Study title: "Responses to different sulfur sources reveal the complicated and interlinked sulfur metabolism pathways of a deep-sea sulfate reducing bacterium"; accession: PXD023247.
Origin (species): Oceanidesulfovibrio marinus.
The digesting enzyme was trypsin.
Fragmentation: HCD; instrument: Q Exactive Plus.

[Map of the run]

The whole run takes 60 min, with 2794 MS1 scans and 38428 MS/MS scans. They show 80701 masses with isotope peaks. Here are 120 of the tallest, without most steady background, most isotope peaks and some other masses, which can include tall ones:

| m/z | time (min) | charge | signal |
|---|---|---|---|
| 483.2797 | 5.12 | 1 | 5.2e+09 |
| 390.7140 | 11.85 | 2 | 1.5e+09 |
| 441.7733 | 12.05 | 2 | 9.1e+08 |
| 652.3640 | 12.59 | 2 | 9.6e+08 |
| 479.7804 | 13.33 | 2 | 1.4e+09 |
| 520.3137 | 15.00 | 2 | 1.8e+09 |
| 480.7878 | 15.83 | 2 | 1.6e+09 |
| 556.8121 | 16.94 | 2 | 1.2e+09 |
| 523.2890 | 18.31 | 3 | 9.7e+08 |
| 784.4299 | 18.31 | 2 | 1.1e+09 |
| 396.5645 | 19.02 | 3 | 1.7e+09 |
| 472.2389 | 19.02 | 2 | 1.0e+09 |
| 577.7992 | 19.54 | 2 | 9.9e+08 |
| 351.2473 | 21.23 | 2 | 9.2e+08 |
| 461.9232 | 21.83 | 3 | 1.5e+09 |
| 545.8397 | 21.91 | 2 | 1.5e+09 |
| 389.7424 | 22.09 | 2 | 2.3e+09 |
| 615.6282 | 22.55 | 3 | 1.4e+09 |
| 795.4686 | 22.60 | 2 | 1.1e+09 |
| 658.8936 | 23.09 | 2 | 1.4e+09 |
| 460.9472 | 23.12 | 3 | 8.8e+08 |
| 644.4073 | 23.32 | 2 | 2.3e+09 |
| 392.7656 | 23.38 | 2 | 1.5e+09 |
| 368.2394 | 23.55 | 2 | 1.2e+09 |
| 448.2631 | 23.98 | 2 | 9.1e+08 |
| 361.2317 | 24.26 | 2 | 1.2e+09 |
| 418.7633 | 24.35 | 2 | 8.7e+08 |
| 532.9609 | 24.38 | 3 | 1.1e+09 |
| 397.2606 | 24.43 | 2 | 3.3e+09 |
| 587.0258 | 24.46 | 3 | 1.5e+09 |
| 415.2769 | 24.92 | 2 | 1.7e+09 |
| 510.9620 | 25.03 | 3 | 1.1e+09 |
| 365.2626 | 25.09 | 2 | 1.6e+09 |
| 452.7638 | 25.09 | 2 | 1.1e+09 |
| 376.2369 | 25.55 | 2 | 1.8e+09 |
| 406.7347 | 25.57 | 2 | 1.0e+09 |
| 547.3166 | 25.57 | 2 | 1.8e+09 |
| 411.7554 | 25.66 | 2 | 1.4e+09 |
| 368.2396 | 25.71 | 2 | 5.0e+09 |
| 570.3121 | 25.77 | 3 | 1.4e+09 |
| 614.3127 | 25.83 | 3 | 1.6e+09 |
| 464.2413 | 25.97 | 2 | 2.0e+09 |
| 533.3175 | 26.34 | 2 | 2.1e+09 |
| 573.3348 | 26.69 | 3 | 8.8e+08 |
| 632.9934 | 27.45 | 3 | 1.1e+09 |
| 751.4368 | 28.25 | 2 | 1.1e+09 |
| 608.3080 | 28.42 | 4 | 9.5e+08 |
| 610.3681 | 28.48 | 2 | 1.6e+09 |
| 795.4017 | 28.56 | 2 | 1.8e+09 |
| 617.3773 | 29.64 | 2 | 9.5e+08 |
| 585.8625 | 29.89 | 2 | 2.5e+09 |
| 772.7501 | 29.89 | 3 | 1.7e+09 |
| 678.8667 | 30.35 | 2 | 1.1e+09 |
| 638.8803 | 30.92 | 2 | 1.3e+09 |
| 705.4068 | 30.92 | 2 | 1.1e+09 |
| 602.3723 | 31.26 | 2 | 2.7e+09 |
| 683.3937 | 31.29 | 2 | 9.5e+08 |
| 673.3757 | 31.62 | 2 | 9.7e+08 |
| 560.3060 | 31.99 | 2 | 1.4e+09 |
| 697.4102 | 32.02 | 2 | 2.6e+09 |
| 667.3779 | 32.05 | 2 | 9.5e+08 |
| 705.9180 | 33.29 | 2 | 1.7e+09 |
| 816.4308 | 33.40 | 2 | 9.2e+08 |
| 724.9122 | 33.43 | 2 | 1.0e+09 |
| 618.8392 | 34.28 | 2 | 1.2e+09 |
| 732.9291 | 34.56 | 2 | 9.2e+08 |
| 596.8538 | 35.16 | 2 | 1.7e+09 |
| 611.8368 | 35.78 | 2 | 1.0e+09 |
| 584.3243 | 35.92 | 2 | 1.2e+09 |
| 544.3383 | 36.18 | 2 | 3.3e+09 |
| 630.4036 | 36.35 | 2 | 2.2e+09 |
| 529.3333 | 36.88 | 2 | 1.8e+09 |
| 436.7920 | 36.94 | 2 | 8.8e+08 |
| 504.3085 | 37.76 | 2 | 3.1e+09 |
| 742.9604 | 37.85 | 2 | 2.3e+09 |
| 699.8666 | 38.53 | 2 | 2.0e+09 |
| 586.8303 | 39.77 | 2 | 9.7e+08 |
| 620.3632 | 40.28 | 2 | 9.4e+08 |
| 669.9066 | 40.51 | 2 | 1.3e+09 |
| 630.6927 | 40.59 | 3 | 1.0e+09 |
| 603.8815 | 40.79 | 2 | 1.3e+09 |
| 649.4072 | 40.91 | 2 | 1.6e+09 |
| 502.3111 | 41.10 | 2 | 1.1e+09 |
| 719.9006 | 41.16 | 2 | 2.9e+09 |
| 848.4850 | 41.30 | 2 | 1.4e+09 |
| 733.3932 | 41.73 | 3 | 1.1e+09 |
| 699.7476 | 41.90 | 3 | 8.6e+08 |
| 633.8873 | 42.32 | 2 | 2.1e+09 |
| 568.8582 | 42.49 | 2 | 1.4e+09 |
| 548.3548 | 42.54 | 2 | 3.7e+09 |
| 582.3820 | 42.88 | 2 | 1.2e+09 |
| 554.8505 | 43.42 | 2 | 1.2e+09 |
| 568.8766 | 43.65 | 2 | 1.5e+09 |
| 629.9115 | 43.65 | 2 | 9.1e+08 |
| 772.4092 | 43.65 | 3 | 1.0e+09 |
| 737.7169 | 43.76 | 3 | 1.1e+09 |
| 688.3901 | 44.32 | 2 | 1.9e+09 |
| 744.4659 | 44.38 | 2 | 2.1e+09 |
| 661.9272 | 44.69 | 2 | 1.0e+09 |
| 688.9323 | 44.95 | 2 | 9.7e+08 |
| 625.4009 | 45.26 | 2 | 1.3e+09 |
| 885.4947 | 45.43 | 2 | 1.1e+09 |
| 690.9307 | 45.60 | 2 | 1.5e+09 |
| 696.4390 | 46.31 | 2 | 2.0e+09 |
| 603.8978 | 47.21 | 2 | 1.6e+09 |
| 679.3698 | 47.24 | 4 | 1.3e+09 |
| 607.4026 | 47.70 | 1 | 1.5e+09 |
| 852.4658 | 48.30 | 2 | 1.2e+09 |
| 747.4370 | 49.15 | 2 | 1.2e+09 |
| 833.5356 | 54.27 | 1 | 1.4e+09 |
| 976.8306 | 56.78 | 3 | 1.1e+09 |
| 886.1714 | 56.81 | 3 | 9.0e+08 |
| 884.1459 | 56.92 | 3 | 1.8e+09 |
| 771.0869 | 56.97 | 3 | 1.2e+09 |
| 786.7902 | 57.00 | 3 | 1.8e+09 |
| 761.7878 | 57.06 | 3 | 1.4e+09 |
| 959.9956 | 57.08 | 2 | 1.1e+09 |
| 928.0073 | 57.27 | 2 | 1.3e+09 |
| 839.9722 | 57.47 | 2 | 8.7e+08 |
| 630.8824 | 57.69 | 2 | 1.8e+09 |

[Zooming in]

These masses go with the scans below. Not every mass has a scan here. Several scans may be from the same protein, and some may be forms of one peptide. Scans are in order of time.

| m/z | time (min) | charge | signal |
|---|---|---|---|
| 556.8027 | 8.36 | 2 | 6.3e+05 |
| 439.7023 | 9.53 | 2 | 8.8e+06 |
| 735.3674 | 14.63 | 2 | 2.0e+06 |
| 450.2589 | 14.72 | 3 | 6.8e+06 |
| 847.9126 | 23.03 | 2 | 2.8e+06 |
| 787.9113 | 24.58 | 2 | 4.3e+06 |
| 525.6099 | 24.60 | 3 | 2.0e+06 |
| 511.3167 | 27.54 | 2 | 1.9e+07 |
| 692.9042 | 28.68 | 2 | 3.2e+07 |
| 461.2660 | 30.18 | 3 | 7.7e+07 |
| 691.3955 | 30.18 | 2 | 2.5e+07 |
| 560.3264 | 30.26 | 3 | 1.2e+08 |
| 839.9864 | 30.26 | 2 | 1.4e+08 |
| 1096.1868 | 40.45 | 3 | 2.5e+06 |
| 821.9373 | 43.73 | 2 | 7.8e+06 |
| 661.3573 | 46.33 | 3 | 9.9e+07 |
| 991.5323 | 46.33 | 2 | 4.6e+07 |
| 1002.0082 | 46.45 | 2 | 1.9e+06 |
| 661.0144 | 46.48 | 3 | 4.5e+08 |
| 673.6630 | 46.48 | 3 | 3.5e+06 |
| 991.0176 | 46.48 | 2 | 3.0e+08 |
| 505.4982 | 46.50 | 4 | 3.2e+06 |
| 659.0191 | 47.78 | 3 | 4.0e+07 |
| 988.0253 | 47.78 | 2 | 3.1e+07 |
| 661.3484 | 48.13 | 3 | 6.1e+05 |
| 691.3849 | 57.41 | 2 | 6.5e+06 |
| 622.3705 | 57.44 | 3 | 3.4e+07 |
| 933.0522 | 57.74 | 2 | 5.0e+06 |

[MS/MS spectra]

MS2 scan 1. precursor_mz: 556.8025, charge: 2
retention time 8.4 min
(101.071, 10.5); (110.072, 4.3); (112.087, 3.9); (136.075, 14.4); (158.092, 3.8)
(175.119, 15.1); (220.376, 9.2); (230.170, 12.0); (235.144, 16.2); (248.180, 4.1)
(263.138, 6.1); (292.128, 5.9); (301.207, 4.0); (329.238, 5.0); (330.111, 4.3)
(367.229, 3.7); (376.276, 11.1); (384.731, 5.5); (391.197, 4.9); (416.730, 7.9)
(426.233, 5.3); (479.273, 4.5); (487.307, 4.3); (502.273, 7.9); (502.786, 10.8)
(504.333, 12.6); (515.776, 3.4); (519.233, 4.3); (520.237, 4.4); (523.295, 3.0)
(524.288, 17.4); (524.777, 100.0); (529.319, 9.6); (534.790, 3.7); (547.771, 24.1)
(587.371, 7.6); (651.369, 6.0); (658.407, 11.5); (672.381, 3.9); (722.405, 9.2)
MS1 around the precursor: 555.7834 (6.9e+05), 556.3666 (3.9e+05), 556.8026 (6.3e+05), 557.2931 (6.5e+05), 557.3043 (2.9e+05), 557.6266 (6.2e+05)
Interpreted peaks: 101.071 = imm(Q); 136.075 = imm(Y); 230.170 = tag ion; 235.144 = a2+; 263.138 = b2+; 376.276 = y1+; 391.197 = b3+; 487.307 = y2-NH3+; 504.333 = y2+; 587.371 = y3-CH4SO+; 651.369 = y3+; 658.407 = y4-CH4SO+; 722.405 = y4+
Call: VYQAM[Oxidation]QK[TMT6plex]
How sure: firm

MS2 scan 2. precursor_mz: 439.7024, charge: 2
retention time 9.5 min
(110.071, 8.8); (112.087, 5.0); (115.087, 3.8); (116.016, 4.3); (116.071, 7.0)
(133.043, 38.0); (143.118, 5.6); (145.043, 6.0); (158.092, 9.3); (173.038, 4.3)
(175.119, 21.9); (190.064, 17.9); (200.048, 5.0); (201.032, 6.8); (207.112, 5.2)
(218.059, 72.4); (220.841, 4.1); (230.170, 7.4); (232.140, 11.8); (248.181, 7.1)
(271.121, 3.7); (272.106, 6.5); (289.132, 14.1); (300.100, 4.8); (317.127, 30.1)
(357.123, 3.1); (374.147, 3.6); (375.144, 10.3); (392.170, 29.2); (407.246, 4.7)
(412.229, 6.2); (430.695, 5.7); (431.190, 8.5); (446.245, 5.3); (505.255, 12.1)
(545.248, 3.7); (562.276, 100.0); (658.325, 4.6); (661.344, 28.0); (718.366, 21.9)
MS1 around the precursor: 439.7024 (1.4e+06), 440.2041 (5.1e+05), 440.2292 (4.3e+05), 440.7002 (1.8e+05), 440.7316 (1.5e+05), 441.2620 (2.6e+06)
Interpreted peaks: 112.087 = imm(R-NH3); 133.043 = a1+; 158.092 = y1-NH3+; 175.119 = y1+; 190.064 = a2+; 200.048 = b2-H2O+; 218.059 = b2+; 232.140 = y2+; 289.132 = a3+; 317.127 = b3+; 374.147 = b4+; 375.144 = y3-NH3+; 392.170 = y3+; 430.695 = precursor-H2O++; 431.190 = precursor-NH3++; 505.255 = y4+; 545.248 = y5-NH3+; 562.276 = y5+; 661.344 = y6+; 718.366 = y7+
Call: C[Carbamidomethyl]GVGIC[Carbamidomethyl]GR
How sure: firm

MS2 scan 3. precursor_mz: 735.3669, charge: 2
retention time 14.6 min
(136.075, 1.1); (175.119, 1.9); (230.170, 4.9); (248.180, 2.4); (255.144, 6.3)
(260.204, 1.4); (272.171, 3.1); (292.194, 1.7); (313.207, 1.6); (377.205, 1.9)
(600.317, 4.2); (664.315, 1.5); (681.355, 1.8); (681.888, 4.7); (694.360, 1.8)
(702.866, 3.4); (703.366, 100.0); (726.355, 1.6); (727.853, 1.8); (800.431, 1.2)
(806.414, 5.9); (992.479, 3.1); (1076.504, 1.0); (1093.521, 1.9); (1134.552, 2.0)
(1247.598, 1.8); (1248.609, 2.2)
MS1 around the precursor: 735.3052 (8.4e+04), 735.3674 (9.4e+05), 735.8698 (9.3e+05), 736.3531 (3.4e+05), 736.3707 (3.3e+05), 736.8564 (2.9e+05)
Interpreted peaks: 136.075 = imm(Y); 175.119 = y1+; 230.170 = tag ion; 255.144 = y2-NH3+; 272.171 = y2+; 377.205 = b1+; 600.317 = b4-CH4SO+; 664.315 = b4+; 703.366 = precursor-CH4SO++; 726.355 = precursor-H2O++; 800.431 = b6-CH4SO+; 806.414 = y7+; 992.479 = y9+; 1076.504 = y10-NH3+; 1093.521 = y10+
Call: [TMT6plex]-M[Oxidation]TADTVYGNPR
How sure: firm

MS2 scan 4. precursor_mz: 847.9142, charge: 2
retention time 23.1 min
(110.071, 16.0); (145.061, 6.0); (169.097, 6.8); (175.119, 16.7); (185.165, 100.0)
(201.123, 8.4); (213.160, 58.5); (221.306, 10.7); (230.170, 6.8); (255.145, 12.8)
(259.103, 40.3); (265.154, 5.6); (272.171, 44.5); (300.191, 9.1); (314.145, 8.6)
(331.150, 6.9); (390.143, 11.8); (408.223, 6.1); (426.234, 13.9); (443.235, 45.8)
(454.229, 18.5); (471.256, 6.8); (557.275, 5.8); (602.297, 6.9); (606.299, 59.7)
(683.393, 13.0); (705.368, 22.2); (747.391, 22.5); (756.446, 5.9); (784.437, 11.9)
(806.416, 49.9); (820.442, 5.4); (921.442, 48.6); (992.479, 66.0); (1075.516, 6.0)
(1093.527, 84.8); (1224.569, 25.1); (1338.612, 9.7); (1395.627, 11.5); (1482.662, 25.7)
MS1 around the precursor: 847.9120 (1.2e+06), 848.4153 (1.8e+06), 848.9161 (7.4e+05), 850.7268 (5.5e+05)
Compared with scan 3, the neutral mass is about 225.09 Da heavier. Recurring here: that scan's y1+, y2+, y7+, y9+ and y10+. Moved by the same mass: scan 3's b1+ to 602.297 (b6+ here).
Interpreted peaks: 145.061 = internal SG; 175.119 = y1+; 185.165 = a2+; 201.123 = internal LS; 213.160 = b2+; 255.145 = y2-NH3+; 259.103 = internal SGN; 272.171 = y2+; 300.191 = b3+; 390.143 = internal SGNM; 443.235 = y4+; 454.229 = b5-NH3+; 471.256 = b5+; 602.297 = b6+; 606.299 = y5+; 705.368 = y6+; 806.416 = y7+; 921.442 = y8+; 992.479 = y9+; 1075.516 = y10-H2O+; 1093.527 = y10+; 1224.569 = y11+; 1338.612 = y12+; 1395.627 = y13+; 1482.662 = y14+
Call: VLSGNMTADTVYGNPR
How sure: firm

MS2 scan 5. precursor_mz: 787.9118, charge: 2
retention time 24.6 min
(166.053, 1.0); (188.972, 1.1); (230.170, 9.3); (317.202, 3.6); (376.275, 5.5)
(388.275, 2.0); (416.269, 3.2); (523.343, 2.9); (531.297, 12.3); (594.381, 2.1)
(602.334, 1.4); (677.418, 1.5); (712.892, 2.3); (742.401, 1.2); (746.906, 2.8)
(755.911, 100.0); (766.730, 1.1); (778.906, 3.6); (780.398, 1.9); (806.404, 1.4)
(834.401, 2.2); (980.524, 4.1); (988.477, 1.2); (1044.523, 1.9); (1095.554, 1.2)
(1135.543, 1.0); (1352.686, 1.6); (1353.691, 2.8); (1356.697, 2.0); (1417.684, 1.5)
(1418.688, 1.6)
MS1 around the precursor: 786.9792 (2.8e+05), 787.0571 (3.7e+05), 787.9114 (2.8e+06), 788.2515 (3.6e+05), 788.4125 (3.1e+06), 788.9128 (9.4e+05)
Interpreted peaks: 230.170 = tag ion; 317.202 = b1+; 376.275 = y1+; 388.275 = a2+; 416.269 = b2+; 523.343 = y2+; 531.297 = b3+; 594.381 = y3+; 677.418 = y4-CH4SO+; 755.911 = precursor-CH4SO++; 778.906 = precursor-H2O++; 806.404 = a6+; 834.401 = b6+; 980.524 = y7-CH4SO+; 988.477 = b8-CH4SO+; 1044.523 = y7+; 1095.554 = y8-CH4SO+; 1135.543 = b9-CH4SO+
Call: [TMT6plex]-SVDSSEM[Oxidation]AFK[TMT6plex]
How sure: firm

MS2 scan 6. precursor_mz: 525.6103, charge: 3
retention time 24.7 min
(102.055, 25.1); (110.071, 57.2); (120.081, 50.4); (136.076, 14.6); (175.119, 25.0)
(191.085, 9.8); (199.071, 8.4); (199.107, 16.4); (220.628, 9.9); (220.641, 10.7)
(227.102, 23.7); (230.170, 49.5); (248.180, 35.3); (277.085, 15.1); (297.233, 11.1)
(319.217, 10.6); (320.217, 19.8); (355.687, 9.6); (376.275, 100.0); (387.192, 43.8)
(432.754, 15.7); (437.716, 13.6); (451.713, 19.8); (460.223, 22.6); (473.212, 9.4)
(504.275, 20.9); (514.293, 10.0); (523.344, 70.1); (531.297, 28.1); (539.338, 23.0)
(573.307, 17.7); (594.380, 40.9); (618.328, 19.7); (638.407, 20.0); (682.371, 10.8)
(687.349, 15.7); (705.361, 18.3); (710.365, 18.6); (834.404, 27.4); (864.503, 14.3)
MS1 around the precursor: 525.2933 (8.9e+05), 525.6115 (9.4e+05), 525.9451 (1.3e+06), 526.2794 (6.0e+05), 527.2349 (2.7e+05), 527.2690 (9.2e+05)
The same neutral mass as scan 5, in a different charge state and at about the same time. Recurring here: scan 5's b3+, b6+, y1+, y2+ and y3+.
Interpreted peaks: 102.055 = imm(E); 120.081 = imm(F); 230.170 = tag ion; 376.275 = y1+; 504.275 = precursor-CH4SO+++; 523.344 = y2+; 531.297 = b3+; 594.380 = y3+; 618.328 = b4+; 687.349 = b5-H2O+; 705.361 = b5+; 834.404 = b6+
Call: [TMT6plex]-SVDSSEM[Oxidation]AFK[TMT6plex]
How sure: firm

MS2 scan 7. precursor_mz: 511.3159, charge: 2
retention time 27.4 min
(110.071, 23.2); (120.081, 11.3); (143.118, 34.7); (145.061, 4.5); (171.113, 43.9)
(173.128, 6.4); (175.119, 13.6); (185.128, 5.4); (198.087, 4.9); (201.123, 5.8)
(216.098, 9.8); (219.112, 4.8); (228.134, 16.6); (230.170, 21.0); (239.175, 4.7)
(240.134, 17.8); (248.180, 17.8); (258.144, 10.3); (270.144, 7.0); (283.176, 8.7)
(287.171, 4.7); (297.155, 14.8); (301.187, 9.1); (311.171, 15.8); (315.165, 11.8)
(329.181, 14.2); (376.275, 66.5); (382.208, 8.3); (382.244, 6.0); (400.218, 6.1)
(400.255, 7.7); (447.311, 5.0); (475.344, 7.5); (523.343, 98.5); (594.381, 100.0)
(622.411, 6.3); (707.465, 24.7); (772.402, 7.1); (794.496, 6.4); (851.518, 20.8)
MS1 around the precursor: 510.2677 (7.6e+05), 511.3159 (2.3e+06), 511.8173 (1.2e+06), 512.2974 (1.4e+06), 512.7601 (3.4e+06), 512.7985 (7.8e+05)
Interpreted peaks: 120.081 = imm(F); 143.118 = a2+; 145.061 = internal GS; 171.113 = b2+; 173.128 = internal SL-CO; 185.128 = internal LA; 198.087 = internal AGS-H2O; 201.123 = internal SL; 216.098 = internal AGS; 219.112 = internal AF; 228.134 = b3+; 230.170 = tag ion; 240.134 = internal GSL-H2O; 258.144 = internal GSL; 287.171 = a4+; 297.155 = b4-H2O+; 315.165 = b4+; 329.181 = internal AGSL; 376.275 = y1+; 523.343 = y2+; 594.381 = y3+; 707.465 = y4+; 794.496 = y5+; 851.518 = y6+
Call: VAGSLAFK[TMT6plex]
How sure: firm

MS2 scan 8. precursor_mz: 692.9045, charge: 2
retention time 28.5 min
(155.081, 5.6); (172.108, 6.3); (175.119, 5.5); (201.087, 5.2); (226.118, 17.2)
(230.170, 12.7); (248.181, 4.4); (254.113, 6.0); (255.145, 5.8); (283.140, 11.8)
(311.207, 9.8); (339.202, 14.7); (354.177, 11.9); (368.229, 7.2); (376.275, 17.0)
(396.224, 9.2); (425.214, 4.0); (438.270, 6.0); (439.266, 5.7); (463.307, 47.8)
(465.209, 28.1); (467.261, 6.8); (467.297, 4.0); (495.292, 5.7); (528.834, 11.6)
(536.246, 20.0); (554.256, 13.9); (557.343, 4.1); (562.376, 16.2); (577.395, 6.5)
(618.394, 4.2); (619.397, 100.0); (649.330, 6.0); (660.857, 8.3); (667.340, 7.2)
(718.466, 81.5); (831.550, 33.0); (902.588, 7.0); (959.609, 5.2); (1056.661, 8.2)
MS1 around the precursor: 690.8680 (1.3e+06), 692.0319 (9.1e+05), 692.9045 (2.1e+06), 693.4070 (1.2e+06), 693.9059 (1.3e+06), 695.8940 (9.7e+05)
Interpreted peaks: 155.081 = internal GP; 201.087 = b2+; 226.118 = internal AGP; 230.170 = tag ion; 254.113 = b3-H2O+; 283.140 = internal AGPG; 339.202 = internal PGAI; 376.275 = y1+; 438.270 = internal PGAIV; 463.307 = y2+; 465.209 = b6-H2O+; 495.292 = internal PGAIVG; 528.834 = y9++; 536.246 = b7-H2O+; 554.256 = b7+; 557.343 = y10++; 562.376 = y3+; 619.397 = y4+; 649.330 = b8-H2O+; 667.340 = b8+; 718.466 = y5+; 831.550 = y6+; 902.588 = y7+; 959.609 = y8+; 1056.661 = y9+
Call: EAAGPGAIVGVSK[TMT6plex]
How sure: firm

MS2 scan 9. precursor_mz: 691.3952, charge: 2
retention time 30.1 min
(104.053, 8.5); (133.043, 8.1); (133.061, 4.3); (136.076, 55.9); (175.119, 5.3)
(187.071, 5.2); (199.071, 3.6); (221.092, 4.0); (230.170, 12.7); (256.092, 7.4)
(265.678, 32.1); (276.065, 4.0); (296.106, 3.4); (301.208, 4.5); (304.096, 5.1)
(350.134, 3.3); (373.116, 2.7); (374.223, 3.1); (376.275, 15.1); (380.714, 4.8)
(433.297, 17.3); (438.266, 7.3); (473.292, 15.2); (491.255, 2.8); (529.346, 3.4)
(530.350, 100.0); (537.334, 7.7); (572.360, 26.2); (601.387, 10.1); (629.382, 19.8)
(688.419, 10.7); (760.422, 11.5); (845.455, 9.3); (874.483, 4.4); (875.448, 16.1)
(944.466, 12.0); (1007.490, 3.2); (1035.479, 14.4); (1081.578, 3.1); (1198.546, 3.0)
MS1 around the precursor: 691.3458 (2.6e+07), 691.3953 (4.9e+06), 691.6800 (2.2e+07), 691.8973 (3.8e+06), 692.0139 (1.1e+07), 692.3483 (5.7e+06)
Interpreted peaks: 104.053 = imm(M); 175.119 = y1+; 230.170 = tag ion; 301.208 = b1+; 438.266 = b2+; 491.255 = b7++; 537.334 = b3+; 845.455 = y7+; 1081.578 = y9+
Call: [TMT6plex]-AHVPMSEILR
How sure: good
Apparently also in the isolation window: [TMT6plex]-GSVVGMDC[Carbamidomethyl]YGESAPGK[TMT6plex] (3+, m/z 691.35): 374.223 = b2+; 376.275 = y1+; 433.297 = y2+; 473.292 = b3+; 530.350 = y3+; 572.360 = b4+; 601.387 = y4+; 629.382 = b5+; 688.419 = y5+; 760.422 = b6+; 874.483 = y7+; 875.448 = b7+; 1035.479 = b8+; 1198.546 = b9+

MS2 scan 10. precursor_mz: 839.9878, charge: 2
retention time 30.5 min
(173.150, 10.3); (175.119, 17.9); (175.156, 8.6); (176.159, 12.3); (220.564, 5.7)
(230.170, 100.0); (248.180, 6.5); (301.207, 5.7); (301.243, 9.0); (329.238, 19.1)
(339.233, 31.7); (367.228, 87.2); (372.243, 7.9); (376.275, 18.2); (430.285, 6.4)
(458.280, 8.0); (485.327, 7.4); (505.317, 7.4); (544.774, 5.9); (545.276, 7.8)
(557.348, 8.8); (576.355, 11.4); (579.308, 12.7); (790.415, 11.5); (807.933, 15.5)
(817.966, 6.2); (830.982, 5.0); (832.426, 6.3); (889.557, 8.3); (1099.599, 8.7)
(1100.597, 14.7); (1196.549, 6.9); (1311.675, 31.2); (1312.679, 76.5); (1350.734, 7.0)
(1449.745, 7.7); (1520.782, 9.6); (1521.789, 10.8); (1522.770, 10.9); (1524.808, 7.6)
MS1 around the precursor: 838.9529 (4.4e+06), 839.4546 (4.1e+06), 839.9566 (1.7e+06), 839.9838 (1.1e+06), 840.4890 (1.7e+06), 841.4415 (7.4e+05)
Interpreted peaks: 230.170 = tag ion; 301.243 = a1+; 329.238 = b1+; 376.275 = y1+; 430.285 = b2+; 505.317 = y2+; 576.355 = y3+; 790.415 = b6+; 830.982 = precursor-H2O++; 889.557 = y6+; 1350.734 = y11+
Call: [TMT6plex]-VTSTGDTLVAEK[TMT6plex]
How sure: firm

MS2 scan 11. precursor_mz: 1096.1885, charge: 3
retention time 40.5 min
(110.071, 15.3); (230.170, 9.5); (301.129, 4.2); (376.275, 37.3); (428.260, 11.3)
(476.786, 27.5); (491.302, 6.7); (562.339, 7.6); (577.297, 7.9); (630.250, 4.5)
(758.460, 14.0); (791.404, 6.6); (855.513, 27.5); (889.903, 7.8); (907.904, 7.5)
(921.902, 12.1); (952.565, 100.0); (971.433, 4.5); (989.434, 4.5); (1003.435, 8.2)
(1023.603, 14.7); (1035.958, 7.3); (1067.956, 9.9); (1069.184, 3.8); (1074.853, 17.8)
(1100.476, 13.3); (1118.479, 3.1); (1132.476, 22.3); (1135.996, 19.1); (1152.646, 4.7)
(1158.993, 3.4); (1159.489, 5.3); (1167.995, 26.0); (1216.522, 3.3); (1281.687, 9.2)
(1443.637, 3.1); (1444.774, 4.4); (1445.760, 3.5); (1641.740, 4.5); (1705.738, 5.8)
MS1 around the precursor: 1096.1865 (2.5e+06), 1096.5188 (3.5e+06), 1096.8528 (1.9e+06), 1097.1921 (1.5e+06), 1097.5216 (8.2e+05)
Interpreted peaks: 110.071 = imm(H); 230.170 = tag ion; 301.129 = internal HY; 376.275 = y1+; 428.260 = y6++; 476.786 = y7++; 491.302 = y2+; 562.339 = y3+; 577.297 = internal PPPVAD; 758.460 = y5+; 855.513 = y6+; 921.902 = b15++; 952.565 = y7+; 1003.435 = b16++; 1023.603 = y8+; 1067.956 = b17++; 1074.853 = precursor-CH4SO+++; 1132.476 = b18++; 1152.646 = y9+; 1158.993 = b19-H2O++; 1159.489 = b19-NH3++; 1167.995 = b19++; 1216.522 = b20++; 1281.687 = y10+; 1443.637 = b12+; 1641.740 = b14-CH4SO+; 1705.738 = b14+
Call: [TMT6plex]-SMTGGQGTFAM[Oxidation]EFDHYEEAPPPVADK[TMT6plex]
How sure: tentative
Other contenders: [TMT6plex]-SM[Oxidation]TGGQGTFAMEFDHYEEAPPPVADK[TMT6plex] [speculative]

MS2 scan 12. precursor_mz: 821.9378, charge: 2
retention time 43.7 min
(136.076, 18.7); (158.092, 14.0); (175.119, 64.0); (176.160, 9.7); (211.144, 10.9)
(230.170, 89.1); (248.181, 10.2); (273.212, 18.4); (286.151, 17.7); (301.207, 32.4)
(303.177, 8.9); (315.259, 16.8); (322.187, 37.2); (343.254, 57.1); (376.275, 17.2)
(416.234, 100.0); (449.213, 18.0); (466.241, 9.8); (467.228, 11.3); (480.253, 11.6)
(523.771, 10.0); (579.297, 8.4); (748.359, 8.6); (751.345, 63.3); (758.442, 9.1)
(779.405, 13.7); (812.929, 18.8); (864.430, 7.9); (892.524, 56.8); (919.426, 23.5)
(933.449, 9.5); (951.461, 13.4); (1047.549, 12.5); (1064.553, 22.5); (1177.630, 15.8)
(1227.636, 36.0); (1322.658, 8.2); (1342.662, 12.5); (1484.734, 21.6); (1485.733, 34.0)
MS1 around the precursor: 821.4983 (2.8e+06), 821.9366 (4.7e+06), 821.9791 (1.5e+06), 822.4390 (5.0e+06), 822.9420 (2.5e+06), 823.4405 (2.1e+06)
Interpreted peaks: 136.076 = imm(Y); 158.092 = y1-NH3+; 175.119 = y1+; 230.170 = tag ion; 273.212 = a1+; 286.151 = y3-NH3+; 301.207 = b1+; 303.177 = y3+; 416.234 = b2+; 449.213 = y4-NH3+; 466.241 = y4+; 579.297 = b3+; 751.345 = b5+; 812.929 = precursor-H2O++; 864.430 = b6+; 892.524 = y8+; 933.449 = b7-H2O+; 951.461 = b7+; 1047.549 = y10-NH3+; 1064.553 = b8+; 1177.630 = b9+; 1227.636 = y11+; 1342.662 = y12+
Call: [TMT6plex]-ADYGDISLLYGAR
How sure: firm

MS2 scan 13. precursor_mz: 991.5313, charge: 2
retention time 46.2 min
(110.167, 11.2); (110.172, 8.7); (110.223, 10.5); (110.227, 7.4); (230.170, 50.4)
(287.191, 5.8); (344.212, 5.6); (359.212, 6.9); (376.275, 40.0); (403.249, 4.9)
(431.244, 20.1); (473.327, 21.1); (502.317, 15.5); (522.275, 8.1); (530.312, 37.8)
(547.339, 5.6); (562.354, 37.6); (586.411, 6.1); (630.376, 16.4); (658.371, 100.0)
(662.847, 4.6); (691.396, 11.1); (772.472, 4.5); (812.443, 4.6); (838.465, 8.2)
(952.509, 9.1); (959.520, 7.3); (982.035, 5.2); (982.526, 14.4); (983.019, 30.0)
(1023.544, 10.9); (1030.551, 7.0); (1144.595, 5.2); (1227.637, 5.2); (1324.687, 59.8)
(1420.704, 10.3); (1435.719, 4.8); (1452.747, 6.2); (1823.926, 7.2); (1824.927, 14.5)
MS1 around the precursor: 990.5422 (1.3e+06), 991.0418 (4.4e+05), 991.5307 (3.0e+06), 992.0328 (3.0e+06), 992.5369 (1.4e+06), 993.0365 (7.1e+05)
Interpreted peaks: 230.170 = tag ion; 287.191 = b1+; 344.212 = b2+; 376.275 = y1+; 403.249 = a3+; 431.244 = b3+; 502.317 = a4+; 530.312 = b4+; 562.354 = y2+; 630.376 = a5+; 658.371 = b5+; 662.847 = y9++; 691.396 = y3+; 812.443 = b7+; 838.465 = y4+; 952.509 = y5+; 959.520 = b8+; 982.526 = precursor-H2O++; 983.019 = precursor-NH3++; 1023.544 = y6+; 1030.551 = b9+; 1144.595 = b10+; 1227.637 = y8+; 1324.687 = y9+; 1420.704 = b12+; 1435.719 = y10-NH3+; 1452.747 = y10+
Call: [TMT6plex]-GGSVQPGFANFEWK[TMT6plex]
How sure: firm

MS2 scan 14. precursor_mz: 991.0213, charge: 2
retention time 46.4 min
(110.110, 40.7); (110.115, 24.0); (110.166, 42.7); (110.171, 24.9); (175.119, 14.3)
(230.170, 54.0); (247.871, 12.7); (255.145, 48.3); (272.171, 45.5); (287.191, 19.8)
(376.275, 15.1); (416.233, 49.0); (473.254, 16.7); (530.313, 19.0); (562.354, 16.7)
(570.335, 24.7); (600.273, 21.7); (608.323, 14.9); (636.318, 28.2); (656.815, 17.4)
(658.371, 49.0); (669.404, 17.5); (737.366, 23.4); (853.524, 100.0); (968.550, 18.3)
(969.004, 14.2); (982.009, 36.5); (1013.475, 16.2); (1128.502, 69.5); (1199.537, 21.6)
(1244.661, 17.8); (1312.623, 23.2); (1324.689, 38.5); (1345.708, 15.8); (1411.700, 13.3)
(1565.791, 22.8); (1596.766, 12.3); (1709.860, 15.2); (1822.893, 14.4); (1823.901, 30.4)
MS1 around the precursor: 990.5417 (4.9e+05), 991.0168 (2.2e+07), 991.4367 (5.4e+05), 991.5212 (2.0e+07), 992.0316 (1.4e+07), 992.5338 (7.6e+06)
Interpreted peaks: 175.119 = y1+; 230.170 = tag ion; 255.145 = y2-NH3+; 272.171 = y2+; 287.191 = b1+; 416.233 = b2+; 473.254 = b3+; 570.335 = y6+; 608.323 = a4+; 636.318 = b4+; 669.404 = y7+; 737.366 = b5+; 853.524 = y9+; 968.550 = y10+; 982.009 = precursor-H2O++; 1013.475 = b7+; 1128.502 = b8+; 1199.537 = b9+; 1244.661 = y12+; 1312.623 = b10+; 1345.708 = y13+; 1411.700 = b11+; 1565.791 = y15+; 1596.766 = b14+; 1709.860 = b15+
Call: [TMT6plex]-GEGYTFEDAIVGGAIPR
How sure: firm

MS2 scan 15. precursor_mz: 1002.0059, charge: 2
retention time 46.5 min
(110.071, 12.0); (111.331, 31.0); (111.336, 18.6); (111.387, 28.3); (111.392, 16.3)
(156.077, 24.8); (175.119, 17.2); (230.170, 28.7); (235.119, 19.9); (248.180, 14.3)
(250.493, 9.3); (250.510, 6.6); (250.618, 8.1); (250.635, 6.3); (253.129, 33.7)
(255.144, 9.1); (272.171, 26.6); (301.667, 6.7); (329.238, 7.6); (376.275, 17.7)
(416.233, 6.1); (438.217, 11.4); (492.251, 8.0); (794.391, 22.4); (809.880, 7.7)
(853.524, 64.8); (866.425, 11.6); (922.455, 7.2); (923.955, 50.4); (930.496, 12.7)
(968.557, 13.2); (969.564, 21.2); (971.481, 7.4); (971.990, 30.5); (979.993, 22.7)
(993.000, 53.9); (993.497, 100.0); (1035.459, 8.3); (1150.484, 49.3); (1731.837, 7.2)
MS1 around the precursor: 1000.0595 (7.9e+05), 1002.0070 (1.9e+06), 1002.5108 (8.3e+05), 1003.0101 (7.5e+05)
Interpreted peaks: 175.119 = y1+; 230.170 = tag ion; 255.144 = y2-NH3+; 272.171 = y2+; 438.217 = b2+; 853.524 = y9+; 968.557 = y10+; 993.000 = precursor-H2O++; 993.497 = precursor-NH3++; 1035.459 = b7+; 1150.484 = b8+; 1731.837 = b15+
Call: [TMT6plex]-GEGYTFEDAIVGGAIPR plus a sodium ion in place of a proton (+21.982 Da), site not determined
How sure: tentative

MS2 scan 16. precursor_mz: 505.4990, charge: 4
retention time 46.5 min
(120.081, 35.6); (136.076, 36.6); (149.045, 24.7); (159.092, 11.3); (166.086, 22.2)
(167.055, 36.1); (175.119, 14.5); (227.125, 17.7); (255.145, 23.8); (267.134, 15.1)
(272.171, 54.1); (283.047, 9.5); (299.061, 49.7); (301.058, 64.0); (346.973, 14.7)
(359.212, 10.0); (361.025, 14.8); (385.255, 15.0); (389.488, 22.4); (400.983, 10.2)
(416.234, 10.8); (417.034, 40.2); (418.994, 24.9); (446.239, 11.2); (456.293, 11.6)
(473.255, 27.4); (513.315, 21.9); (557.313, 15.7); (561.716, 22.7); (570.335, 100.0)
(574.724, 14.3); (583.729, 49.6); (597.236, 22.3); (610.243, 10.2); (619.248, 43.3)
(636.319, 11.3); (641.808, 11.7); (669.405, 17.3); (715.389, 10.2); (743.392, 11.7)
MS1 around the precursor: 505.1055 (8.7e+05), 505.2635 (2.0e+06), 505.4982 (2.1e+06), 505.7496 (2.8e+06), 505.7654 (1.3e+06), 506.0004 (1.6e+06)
Against scan 14, this peptide measures about 37.94 Da heavier. The peaks in common include scan 14's b2+, b3+, b4+, y1+, y2+, y6+ and y7+.
Interpreted peaks: 120.081 = imm(F); 136.076 = imm(Y); 175.119 = y1+; 255.145 = y2-NH3+; 272.171 = y2+; 385.255 = y3+; 416.234 = b2+; 456.293 = y4+; 473.255 = b3+; 513.315 = y5+; 570.335 = y6+; 636.319 = b4+; 641.808 = y12++; 669.405 = y7+
Call: [TMT6plex]-GEGYTFEDAIVGGAIPR plus a calcium ion in place of two protons (+37.947 Da), site not determined
How sure: good

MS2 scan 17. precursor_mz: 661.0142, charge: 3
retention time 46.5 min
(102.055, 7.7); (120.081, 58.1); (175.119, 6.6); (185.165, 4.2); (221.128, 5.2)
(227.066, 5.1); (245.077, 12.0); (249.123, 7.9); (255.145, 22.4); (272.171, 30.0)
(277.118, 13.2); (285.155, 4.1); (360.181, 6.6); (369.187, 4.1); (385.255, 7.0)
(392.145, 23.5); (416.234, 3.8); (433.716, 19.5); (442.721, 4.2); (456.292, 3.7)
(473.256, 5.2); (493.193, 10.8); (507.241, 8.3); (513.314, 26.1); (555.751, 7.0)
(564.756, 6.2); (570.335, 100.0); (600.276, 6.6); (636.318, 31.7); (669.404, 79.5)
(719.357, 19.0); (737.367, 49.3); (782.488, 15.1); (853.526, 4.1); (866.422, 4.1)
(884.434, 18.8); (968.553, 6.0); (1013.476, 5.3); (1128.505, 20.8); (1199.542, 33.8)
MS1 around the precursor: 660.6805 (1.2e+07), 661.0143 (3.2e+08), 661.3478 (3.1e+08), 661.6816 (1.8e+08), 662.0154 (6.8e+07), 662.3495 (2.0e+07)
The same neutral mass as scan 14, at another charge and at about the same time. The peaks in common include that scan's b8+, b9+, y1+, y2+, y6+, y7+, y9+ and y10+.
Interpreted peaks: 102.055 = imm(E); 120.081 = imm(F); 175.119 = y1+; 221.128 = internal TF-CO; 227.066 = internal ED-H2O; 245.077 = internal ED; 249.123 = internal TF; 255.145 = y2-NH3+; 272.171 = y2+; 277.118 = internal FE; 285.155 = internal VGGA; 385.255 = y3+; 392.145 = internal FED; 416.234 = b2+; 456.292 = y4+; 473.256 = b3+; 493.193 = internal TFED; 513.314 = y5+; 570.335 = y6+; 636.318 = b4+; 669.404 = y7+; 719.357 = b5-H2O+; 737.367 = b5+; 782.488 = y8+; 853.526 = y9+; 866.422 = b6-H2O+; 884.434 = b6+; 968.553 = y10+; 1013.476 = b7+; 1128.505 = b8+; 1199.542 = b9+
Call: [TMT6plex]-GEGYTFEDAIVGGAIPR
How sure: firm

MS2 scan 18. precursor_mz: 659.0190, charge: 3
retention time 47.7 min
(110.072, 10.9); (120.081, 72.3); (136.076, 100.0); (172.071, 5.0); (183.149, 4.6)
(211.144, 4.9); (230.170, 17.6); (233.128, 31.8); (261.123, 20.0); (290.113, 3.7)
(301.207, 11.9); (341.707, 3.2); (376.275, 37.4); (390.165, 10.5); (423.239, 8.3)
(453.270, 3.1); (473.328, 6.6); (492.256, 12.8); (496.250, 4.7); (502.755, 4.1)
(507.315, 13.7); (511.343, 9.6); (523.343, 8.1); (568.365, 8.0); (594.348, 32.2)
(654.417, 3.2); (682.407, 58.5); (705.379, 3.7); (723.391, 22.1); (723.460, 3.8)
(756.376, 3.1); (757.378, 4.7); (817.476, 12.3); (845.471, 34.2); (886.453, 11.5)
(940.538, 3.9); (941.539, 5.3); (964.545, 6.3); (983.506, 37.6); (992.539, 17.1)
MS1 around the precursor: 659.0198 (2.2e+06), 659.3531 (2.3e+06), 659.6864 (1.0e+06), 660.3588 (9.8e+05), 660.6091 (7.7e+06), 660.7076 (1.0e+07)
Interpreted peaks: 120.081 = imm(F); 136.076 = imm(Y); 172.071 = internal GN; 183.149 = internal PL-CO; 211.144 = internal PL; 230.170 = tag ion; 233.128 = internal PY-CO; 261.123 = internal PY; 301.207 = b1+; 376.275 = y1+; 390.165 = internal PYE; 492.256 = y6++; 507.315 = y2+; 511.343 = b3+; 568.365 = b4+; 594.348 = y3+; 654.417 = a5+; 682.407 = b5+; 705.379 = y4-H2O+; 723.391 = y4+; 817.476 = a6+; 845.471 = b6+; 886.453 = y5+; 964.545 = a7+; 983.506 = y6+; 992.539 = b7+
Call: [TMT6plex]-APLGNYFPYESMK[TMT6plex]
How sure: firm

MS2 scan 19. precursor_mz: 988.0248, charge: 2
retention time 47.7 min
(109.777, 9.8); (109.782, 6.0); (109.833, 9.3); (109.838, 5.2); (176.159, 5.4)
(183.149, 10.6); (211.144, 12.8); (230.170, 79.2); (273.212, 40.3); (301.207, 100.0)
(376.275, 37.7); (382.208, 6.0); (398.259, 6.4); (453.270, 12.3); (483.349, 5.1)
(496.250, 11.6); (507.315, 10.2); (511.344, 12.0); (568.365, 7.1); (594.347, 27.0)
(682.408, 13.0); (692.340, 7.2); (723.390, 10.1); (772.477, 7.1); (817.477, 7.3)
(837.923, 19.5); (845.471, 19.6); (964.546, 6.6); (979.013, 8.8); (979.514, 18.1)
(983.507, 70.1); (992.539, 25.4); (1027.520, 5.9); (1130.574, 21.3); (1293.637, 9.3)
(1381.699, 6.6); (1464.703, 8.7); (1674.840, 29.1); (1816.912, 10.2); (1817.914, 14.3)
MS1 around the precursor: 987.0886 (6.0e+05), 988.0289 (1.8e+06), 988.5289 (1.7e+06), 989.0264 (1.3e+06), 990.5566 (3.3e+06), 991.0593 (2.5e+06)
Same neutral mass as scan 18, at another charge and at about the same time. The peaks in common include scan 18's b5+, b6+, b7+, y1+, y2+, y3+, y4+ and y6+.
Interpreted peaks: 183.149 = internal PL-CO; 211.144 = internal PL; 230.170 = tag ion; 273.212 = a1+; 301.207 = b1+; 376.275 = y1+; 382.208 = internal PLGN; 398.259 = b2+; 483.349 = a3+; 507.315 = y2+; 511.344 = b3+; 568.365 = b4+; 594.347 = y3+; 682.408 = b5+; 692.340 = internal PLGNYF; 723.390 = y4+; 817.477 = a6+; 837.923 = y12++; 845.471 = b6+; 964.546 = a7+; 979.013 = precursor-H2O++; 979.514 = precursor-NH3++; 983.507 = y6+; 992.539 = b7+; 1130.574 = y7+; 1293.637 = y8+; 1381.699 = b10+; 1464.703 = y10+; 1674.840 = y12+
Call: [TMT6plex]-APLGNYFPYESMK[TMT6plex]
How sure: firm

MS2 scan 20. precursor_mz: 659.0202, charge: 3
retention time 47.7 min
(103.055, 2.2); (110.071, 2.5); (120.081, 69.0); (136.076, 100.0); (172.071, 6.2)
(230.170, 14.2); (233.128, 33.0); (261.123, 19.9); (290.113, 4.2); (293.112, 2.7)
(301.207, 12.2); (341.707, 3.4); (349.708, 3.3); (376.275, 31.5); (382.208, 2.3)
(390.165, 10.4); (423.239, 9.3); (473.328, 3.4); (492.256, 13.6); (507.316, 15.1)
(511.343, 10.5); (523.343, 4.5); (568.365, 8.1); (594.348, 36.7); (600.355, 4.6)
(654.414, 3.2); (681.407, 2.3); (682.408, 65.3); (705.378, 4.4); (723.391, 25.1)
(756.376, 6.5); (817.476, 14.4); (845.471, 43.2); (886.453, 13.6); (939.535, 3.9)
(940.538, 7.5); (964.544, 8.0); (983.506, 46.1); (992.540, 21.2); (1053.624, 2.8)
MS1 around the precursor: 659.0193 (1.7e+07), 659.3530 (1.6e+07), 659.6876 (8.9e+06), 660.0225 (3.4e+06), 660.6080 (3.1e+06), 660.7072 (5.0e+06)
Same precursor as scan 18 and at about the same time. Recurring here: scan 18's b7+, y1+, y2+, y3+, y4+, y5+, y6+ and y6++.
Interpreted peaks: 120.081 = imm(F); 136.076 = imm(Y); 172.071 = internal GN; 230.170 = tag ion; 233.128 = internal PY-CO; 261.123 = internal PY; 293.112 = internal YE; 301.207 = b1+; 376.275 = y1+; 382.208 = internal PLGN; 390.165 = internal PYE; 492.256 = y6++; 507.316 = y2+; 511.343 = b3+; 568.365 = b4+; 594.348 = y3+; 654.414 = a5+; 682.408 = b5+; 705.378 = y4-H2O+; 723.391 = y4+; 817.476 = a6+; 845.471 = b6+; 886.453 = y5+; 964.544 = a7+; 983.506 = y6+; 992.540 = b7+
Call: [TMT6plex]-APLGNYFPYESMK[TMT6plex]
How sure: firm

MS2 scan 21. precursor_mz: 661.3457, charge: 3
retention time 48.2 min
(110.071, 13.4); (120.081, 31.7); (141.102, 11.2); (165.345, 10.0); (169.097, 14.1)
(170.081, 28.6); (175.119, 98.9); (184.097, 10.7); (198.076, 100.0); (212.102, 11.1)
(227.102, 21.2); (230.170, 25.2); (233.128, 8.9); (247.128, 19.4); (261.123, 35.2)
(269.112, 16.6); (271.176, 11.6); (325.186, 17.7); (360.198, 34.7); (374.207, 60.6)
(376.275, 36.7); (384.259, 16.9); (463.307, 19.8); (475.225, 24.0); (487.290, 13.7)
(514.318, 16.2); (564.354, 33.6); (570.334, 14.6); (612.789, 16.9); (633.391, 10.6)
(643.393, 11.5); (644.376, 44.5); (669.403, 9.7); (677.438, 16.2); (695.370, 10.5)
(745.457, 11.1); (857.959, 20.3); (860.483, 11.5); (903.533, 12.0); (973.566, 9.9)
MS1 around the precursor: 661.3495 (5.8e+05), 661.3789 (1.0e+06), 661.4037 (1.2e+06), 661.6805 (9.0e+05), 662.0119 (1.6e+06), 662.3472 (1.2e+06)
Interpreted peaks: 120.081 = imm(F); 175.119 = y1+; 230.170 = tag ion; 570.334 = y6+; 669.403 = y7+
Call: [TMT6plex]-GEGYTFEDAIVGGAIPR picked at isotope +1
How sure: tentative

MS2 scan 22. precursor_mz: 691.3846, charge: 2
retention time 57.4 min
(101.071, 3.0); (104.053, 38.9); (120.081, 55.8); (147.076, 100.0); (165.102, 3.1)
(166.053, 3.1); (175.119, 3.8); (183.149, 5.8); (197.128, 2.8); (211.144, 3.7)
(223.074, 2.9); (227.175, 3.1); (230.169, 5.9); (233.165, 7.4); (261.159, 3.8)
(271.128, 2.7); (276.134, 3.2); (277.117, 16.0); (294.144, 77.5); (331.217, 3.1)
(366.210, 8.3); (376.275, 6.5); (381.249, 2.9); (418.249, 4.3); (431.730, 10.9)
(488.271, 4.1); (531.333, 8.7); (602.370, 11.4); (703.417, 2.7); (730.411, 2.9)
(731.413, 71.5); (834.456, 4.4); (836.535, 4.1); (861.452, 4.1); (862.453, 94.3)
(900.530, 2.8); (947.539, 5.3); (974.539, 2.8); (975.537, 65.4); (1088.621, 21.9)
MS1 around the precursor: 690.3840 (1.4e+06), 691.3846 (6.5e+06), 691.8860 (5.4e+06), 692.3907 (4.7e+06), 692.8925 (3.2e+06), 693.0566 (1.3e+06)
Interpreted peaks: 101.071 = imm(Q); 104.053 = imm(M); 120.081 = imm(F); 147.076 = y1+; 227.175 = internal LL; 230.169 = tag ion; 233.165 = internal LF-CO; 261.159 = internal LF; 276.134 = y2-H2O+; 277.117 = y2-NH3+; 294.144 = y2+; 331.217 = b1+; 418.249 = b2+; 531.333 = b3+; 602.370 = b4+; 703.417 = a5+; 731.413 = b5+; 834.456 = a6+; 862.453 = b6+; 947.539 = a7+; 975.537 = b7+; 1088.621 = b8+
Call: [TMT6plex]-TSLAEMLLFQ
How sure: firm

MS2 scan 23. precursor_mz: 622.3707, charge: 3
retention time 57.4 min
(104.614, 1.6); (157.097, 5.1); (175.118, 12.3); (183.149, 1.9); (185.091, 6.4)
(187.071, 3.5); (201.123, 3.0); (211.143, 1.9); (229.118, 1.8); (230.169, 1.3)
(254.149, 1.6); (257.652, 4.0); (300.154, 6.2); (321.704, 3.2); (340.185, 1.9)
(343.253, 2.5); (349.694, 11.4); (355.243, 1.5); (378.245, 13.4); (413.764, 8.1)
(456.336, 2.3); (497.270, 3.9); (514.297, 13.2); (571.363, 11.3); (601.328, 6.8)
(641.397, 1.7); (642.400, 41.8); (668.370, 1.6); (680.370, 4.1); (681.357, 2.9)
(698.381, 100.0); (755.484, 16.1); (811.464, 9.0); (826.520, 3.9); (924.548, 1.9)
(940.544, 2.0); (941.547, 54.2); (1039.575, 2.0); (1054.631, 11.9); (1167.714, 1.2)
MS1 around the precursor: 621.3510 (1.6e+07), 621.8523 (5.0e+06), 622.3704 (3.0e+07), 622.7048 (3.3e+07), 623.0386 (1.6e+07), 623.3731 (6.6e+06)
Interpreted peaks: 157.097 = internal PS-CO; 175.118 = y1+; 183.149 = internal LP-CO; 185.091 = internal PS; 187.071 = internal DA; 201.123 = internal LD-CO; 211.143 = internal LP; 229.118 = internal LD; 230.169 = tag ion; 257.652 = y4++; 300.154 = internal LDA; 340.185 = internal PLE; 343.253 = b1+; 349.694 = y6++; 456.336 = b2+; 497.270 = y4-NH3+; 514.297 = y4+; 571.363 = b3+; 601.328 = y5+; 642.400 = b4+; 680.370 = y6-H2O+; 681.357 = y6-NH3+; 698.381 = y6+; 755.484 = b5+; 811.464 = y7+; 826.520 = b6+; 924.548 = y8+; 941.547 = b7+; 1039.575 = y9+; 1054.631 = b8+; 1167.714 = b9+
Call: [TMT6plex]-LLDAIADLLPSPLER
How sure: firm

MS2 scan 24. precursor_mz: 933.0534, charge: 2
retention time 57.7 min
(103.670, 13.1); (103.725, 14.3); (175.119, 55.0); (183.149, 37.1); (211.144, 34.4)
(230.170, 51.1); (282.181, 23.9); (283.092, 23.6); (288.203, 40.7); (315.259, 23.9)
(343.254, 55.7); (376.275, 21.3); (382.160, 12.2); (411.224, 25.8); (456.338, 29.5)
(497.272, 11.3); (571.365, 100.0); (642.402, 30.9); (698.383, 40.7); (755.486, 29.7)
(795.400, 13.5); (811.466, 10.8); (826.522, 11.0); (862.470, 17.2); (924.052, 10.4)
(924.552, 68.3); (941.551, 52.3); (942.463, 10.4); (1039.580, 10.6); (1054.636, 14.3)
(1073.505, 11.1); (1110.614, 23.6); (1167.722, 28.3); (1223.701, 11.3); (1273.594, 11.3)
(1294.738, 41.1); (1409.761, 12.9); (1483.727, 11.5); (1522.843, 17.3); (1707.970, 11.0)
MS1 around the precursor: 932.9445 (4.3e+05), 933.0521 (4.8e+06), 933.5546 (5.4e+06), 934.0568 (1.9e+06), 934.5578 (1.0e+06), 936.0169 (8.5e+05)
Same neutral mass as scan 23, in a different charge state and at about the same time. Shared peaks include scan 23's b7+, b8+, b9+, y1+, y6+, y7+, y8+ and y9+.
Interpreted peaks: 175.119 = y1+; 183.149 = internal LP-CO; 211.144 = internal LP; 230.170 = tag ion; 315.259 = a1+; 343.254 = b1+; 456.338 = b2+; 497.272 = y4-NH3+; 571.365 = b3+; 642.402 = b4+; 698.383 = y6+; 755.486 = b5+; 811.466 = y7+; 826.522 = b6+; 924.052 = precursor-H2O++; 924.552 = y8+; 941.551 = b7+; 1039.580 = y9+; 1054.636 = b8+; 1110.614 = y10+; 1167.722 = b9+; 1223.701 = y11+; 1294.738 = y12+; 1409.761 = y13+; 1522.843 = y14+
Call: [TMT6plex]-LLDAIADLLPSPLER
How sure: firm

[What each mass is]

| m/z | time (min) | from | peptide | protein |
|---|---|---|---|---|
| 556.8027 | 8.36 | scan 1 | VYQAM[Oxidation]QK[TMT6plex] | fusA |
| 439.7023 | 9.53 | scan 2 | C[Carbamidomethyl]GVGIC[Carbamidomethyl]GR | Hydrogenase (A0A6P1ZBM7) |
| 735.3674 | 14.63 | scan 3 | [TMT6plex]-M[Oxidation]TADTVYGNPR | fusA |
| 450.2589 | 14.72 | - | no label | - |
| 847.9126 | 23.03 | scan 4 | VLSGNMTADTVYGNPR | fusA |
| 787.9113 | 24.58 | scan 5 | [TMT6plex]-SVDSSEM[Oxidation]AFK[TMT6plex] | fusA |
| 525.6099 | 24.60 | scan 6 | [TMT6plex]-SVDSSEM[Oxidation]AFK[TMT6plex] | fusA |
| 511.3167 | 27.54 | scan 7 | VAGSLAFK[TMT6plex] | fusA |
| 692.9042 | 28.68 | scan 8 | EAAGPGAIVGVSK[TMT6plex] | fusA |
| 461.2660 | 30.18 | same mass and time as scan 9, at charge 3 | [TMT6plex]-AHVPMSEILR | fusA |
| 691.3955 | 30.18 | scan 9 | [TMT6plex]-AHVPMSEILR | fusA |
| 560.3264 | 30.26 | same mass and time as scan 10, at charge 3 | [TMT6plex]-VTSTGDTLVAEK[TMT6plex] | fusA |
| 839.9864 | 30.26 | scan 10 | [TMT6plex]-VTSTGDTLVAEK[TMT6plex] | fusA |
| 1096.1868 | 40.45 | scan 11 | [TMT6plex]-SMTGGQGTFAM[Oxidation]EFDHYEEAPPPVADK[TMT6plex] (site uncertain) | fusA |
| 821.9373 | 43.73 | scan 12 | [TMT6plex]-ADYGDISLLYGAR | Hydrogenase (A0A6P1ZBM7) |
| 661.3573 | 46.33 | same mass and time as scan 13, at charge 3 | [TMT6plex]-GGSVQPGFANFEWK[TMT6plex] | fusA |
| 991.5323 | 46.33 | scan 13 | [TMT6plex]-GGSVQPGFANFEWK[TMT6plex] | fusA |
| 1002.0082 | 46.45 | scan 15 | [TMT6plex]-GEGYTFEDAIVGGAIPR with a sodium ion in place of a proton (+21.982 Da) (unlocalised) (only a guess) | fusA, if the peptide is right |
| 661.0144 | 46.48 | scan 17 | [TMT6plex]-GEGYTFEDAIVGGAIPR | fusA |
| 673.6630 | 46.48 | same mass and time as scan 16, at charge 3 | [TMT6plex]-GEGYTFEDAIVGGAIPR and a calcium ion in place of two protons (+37.947 Da), position not fixed by the fragments | fusA |
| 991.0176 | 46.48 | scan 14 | [TMT6plex]-GEGYTFEDAIVGGAIPR | fusA |
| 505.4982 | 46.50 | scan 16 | [TMT6plex]-GEGYTFEDAIVGGAIPR with a calcium ion in place of two protons (+37.947 Da); the site is not settled | fusA |
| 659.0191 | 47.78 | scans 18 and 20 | [TMT6plex]-APLGNYFPYESMK[TMT6plex] | Hydrogenase (A0A6P1ZBM7) |
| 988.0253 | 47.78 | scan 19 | [TMT6plex]-APLGNYFPYESMK[TMT6plex] | Hydrogenase (A0A6P1ZBM7) |
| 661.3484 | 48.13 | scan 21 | [TMT6plex]-GEGYTFEDAIVGGAIPR picked at isotope +1 (only a guess) | fusA, if the peptide is right |
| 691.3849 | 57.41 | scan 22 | [TMT6plex]-TSLAEMLLFQ | fusA |
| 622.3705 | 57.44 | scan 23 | [TMT6plex]-LLDAIADLLPSPLER | fusA |
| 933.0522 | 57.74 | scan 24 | [TMT6plex]-LLDAIADLLPSPLER | fusA |

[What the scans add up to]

- Scans 1, 3, 4, 5, 6, 7, 8, 9, 10, 11, 13, 14, 16, 17, 22, 23 and 24: 13 peptides of Elongation factor G (fusA, A0A6P1ZPD8). These scans cover residues 22-31, 58-71, 266-280, 320-335, 358-370, 373-384, 414-420, 510-526, 564-581, 635-644 and 651-676 of its 686 residues. Scans 15 and 21 may belong here too.
- Scans 2, 12, 18, 19 and 20: 3 peptides of Hydrogenase (DQK91_21740, A0A6P1ZBM7). These scans cover residues 102-114, 142-154 and 246-253 of its 280 residues.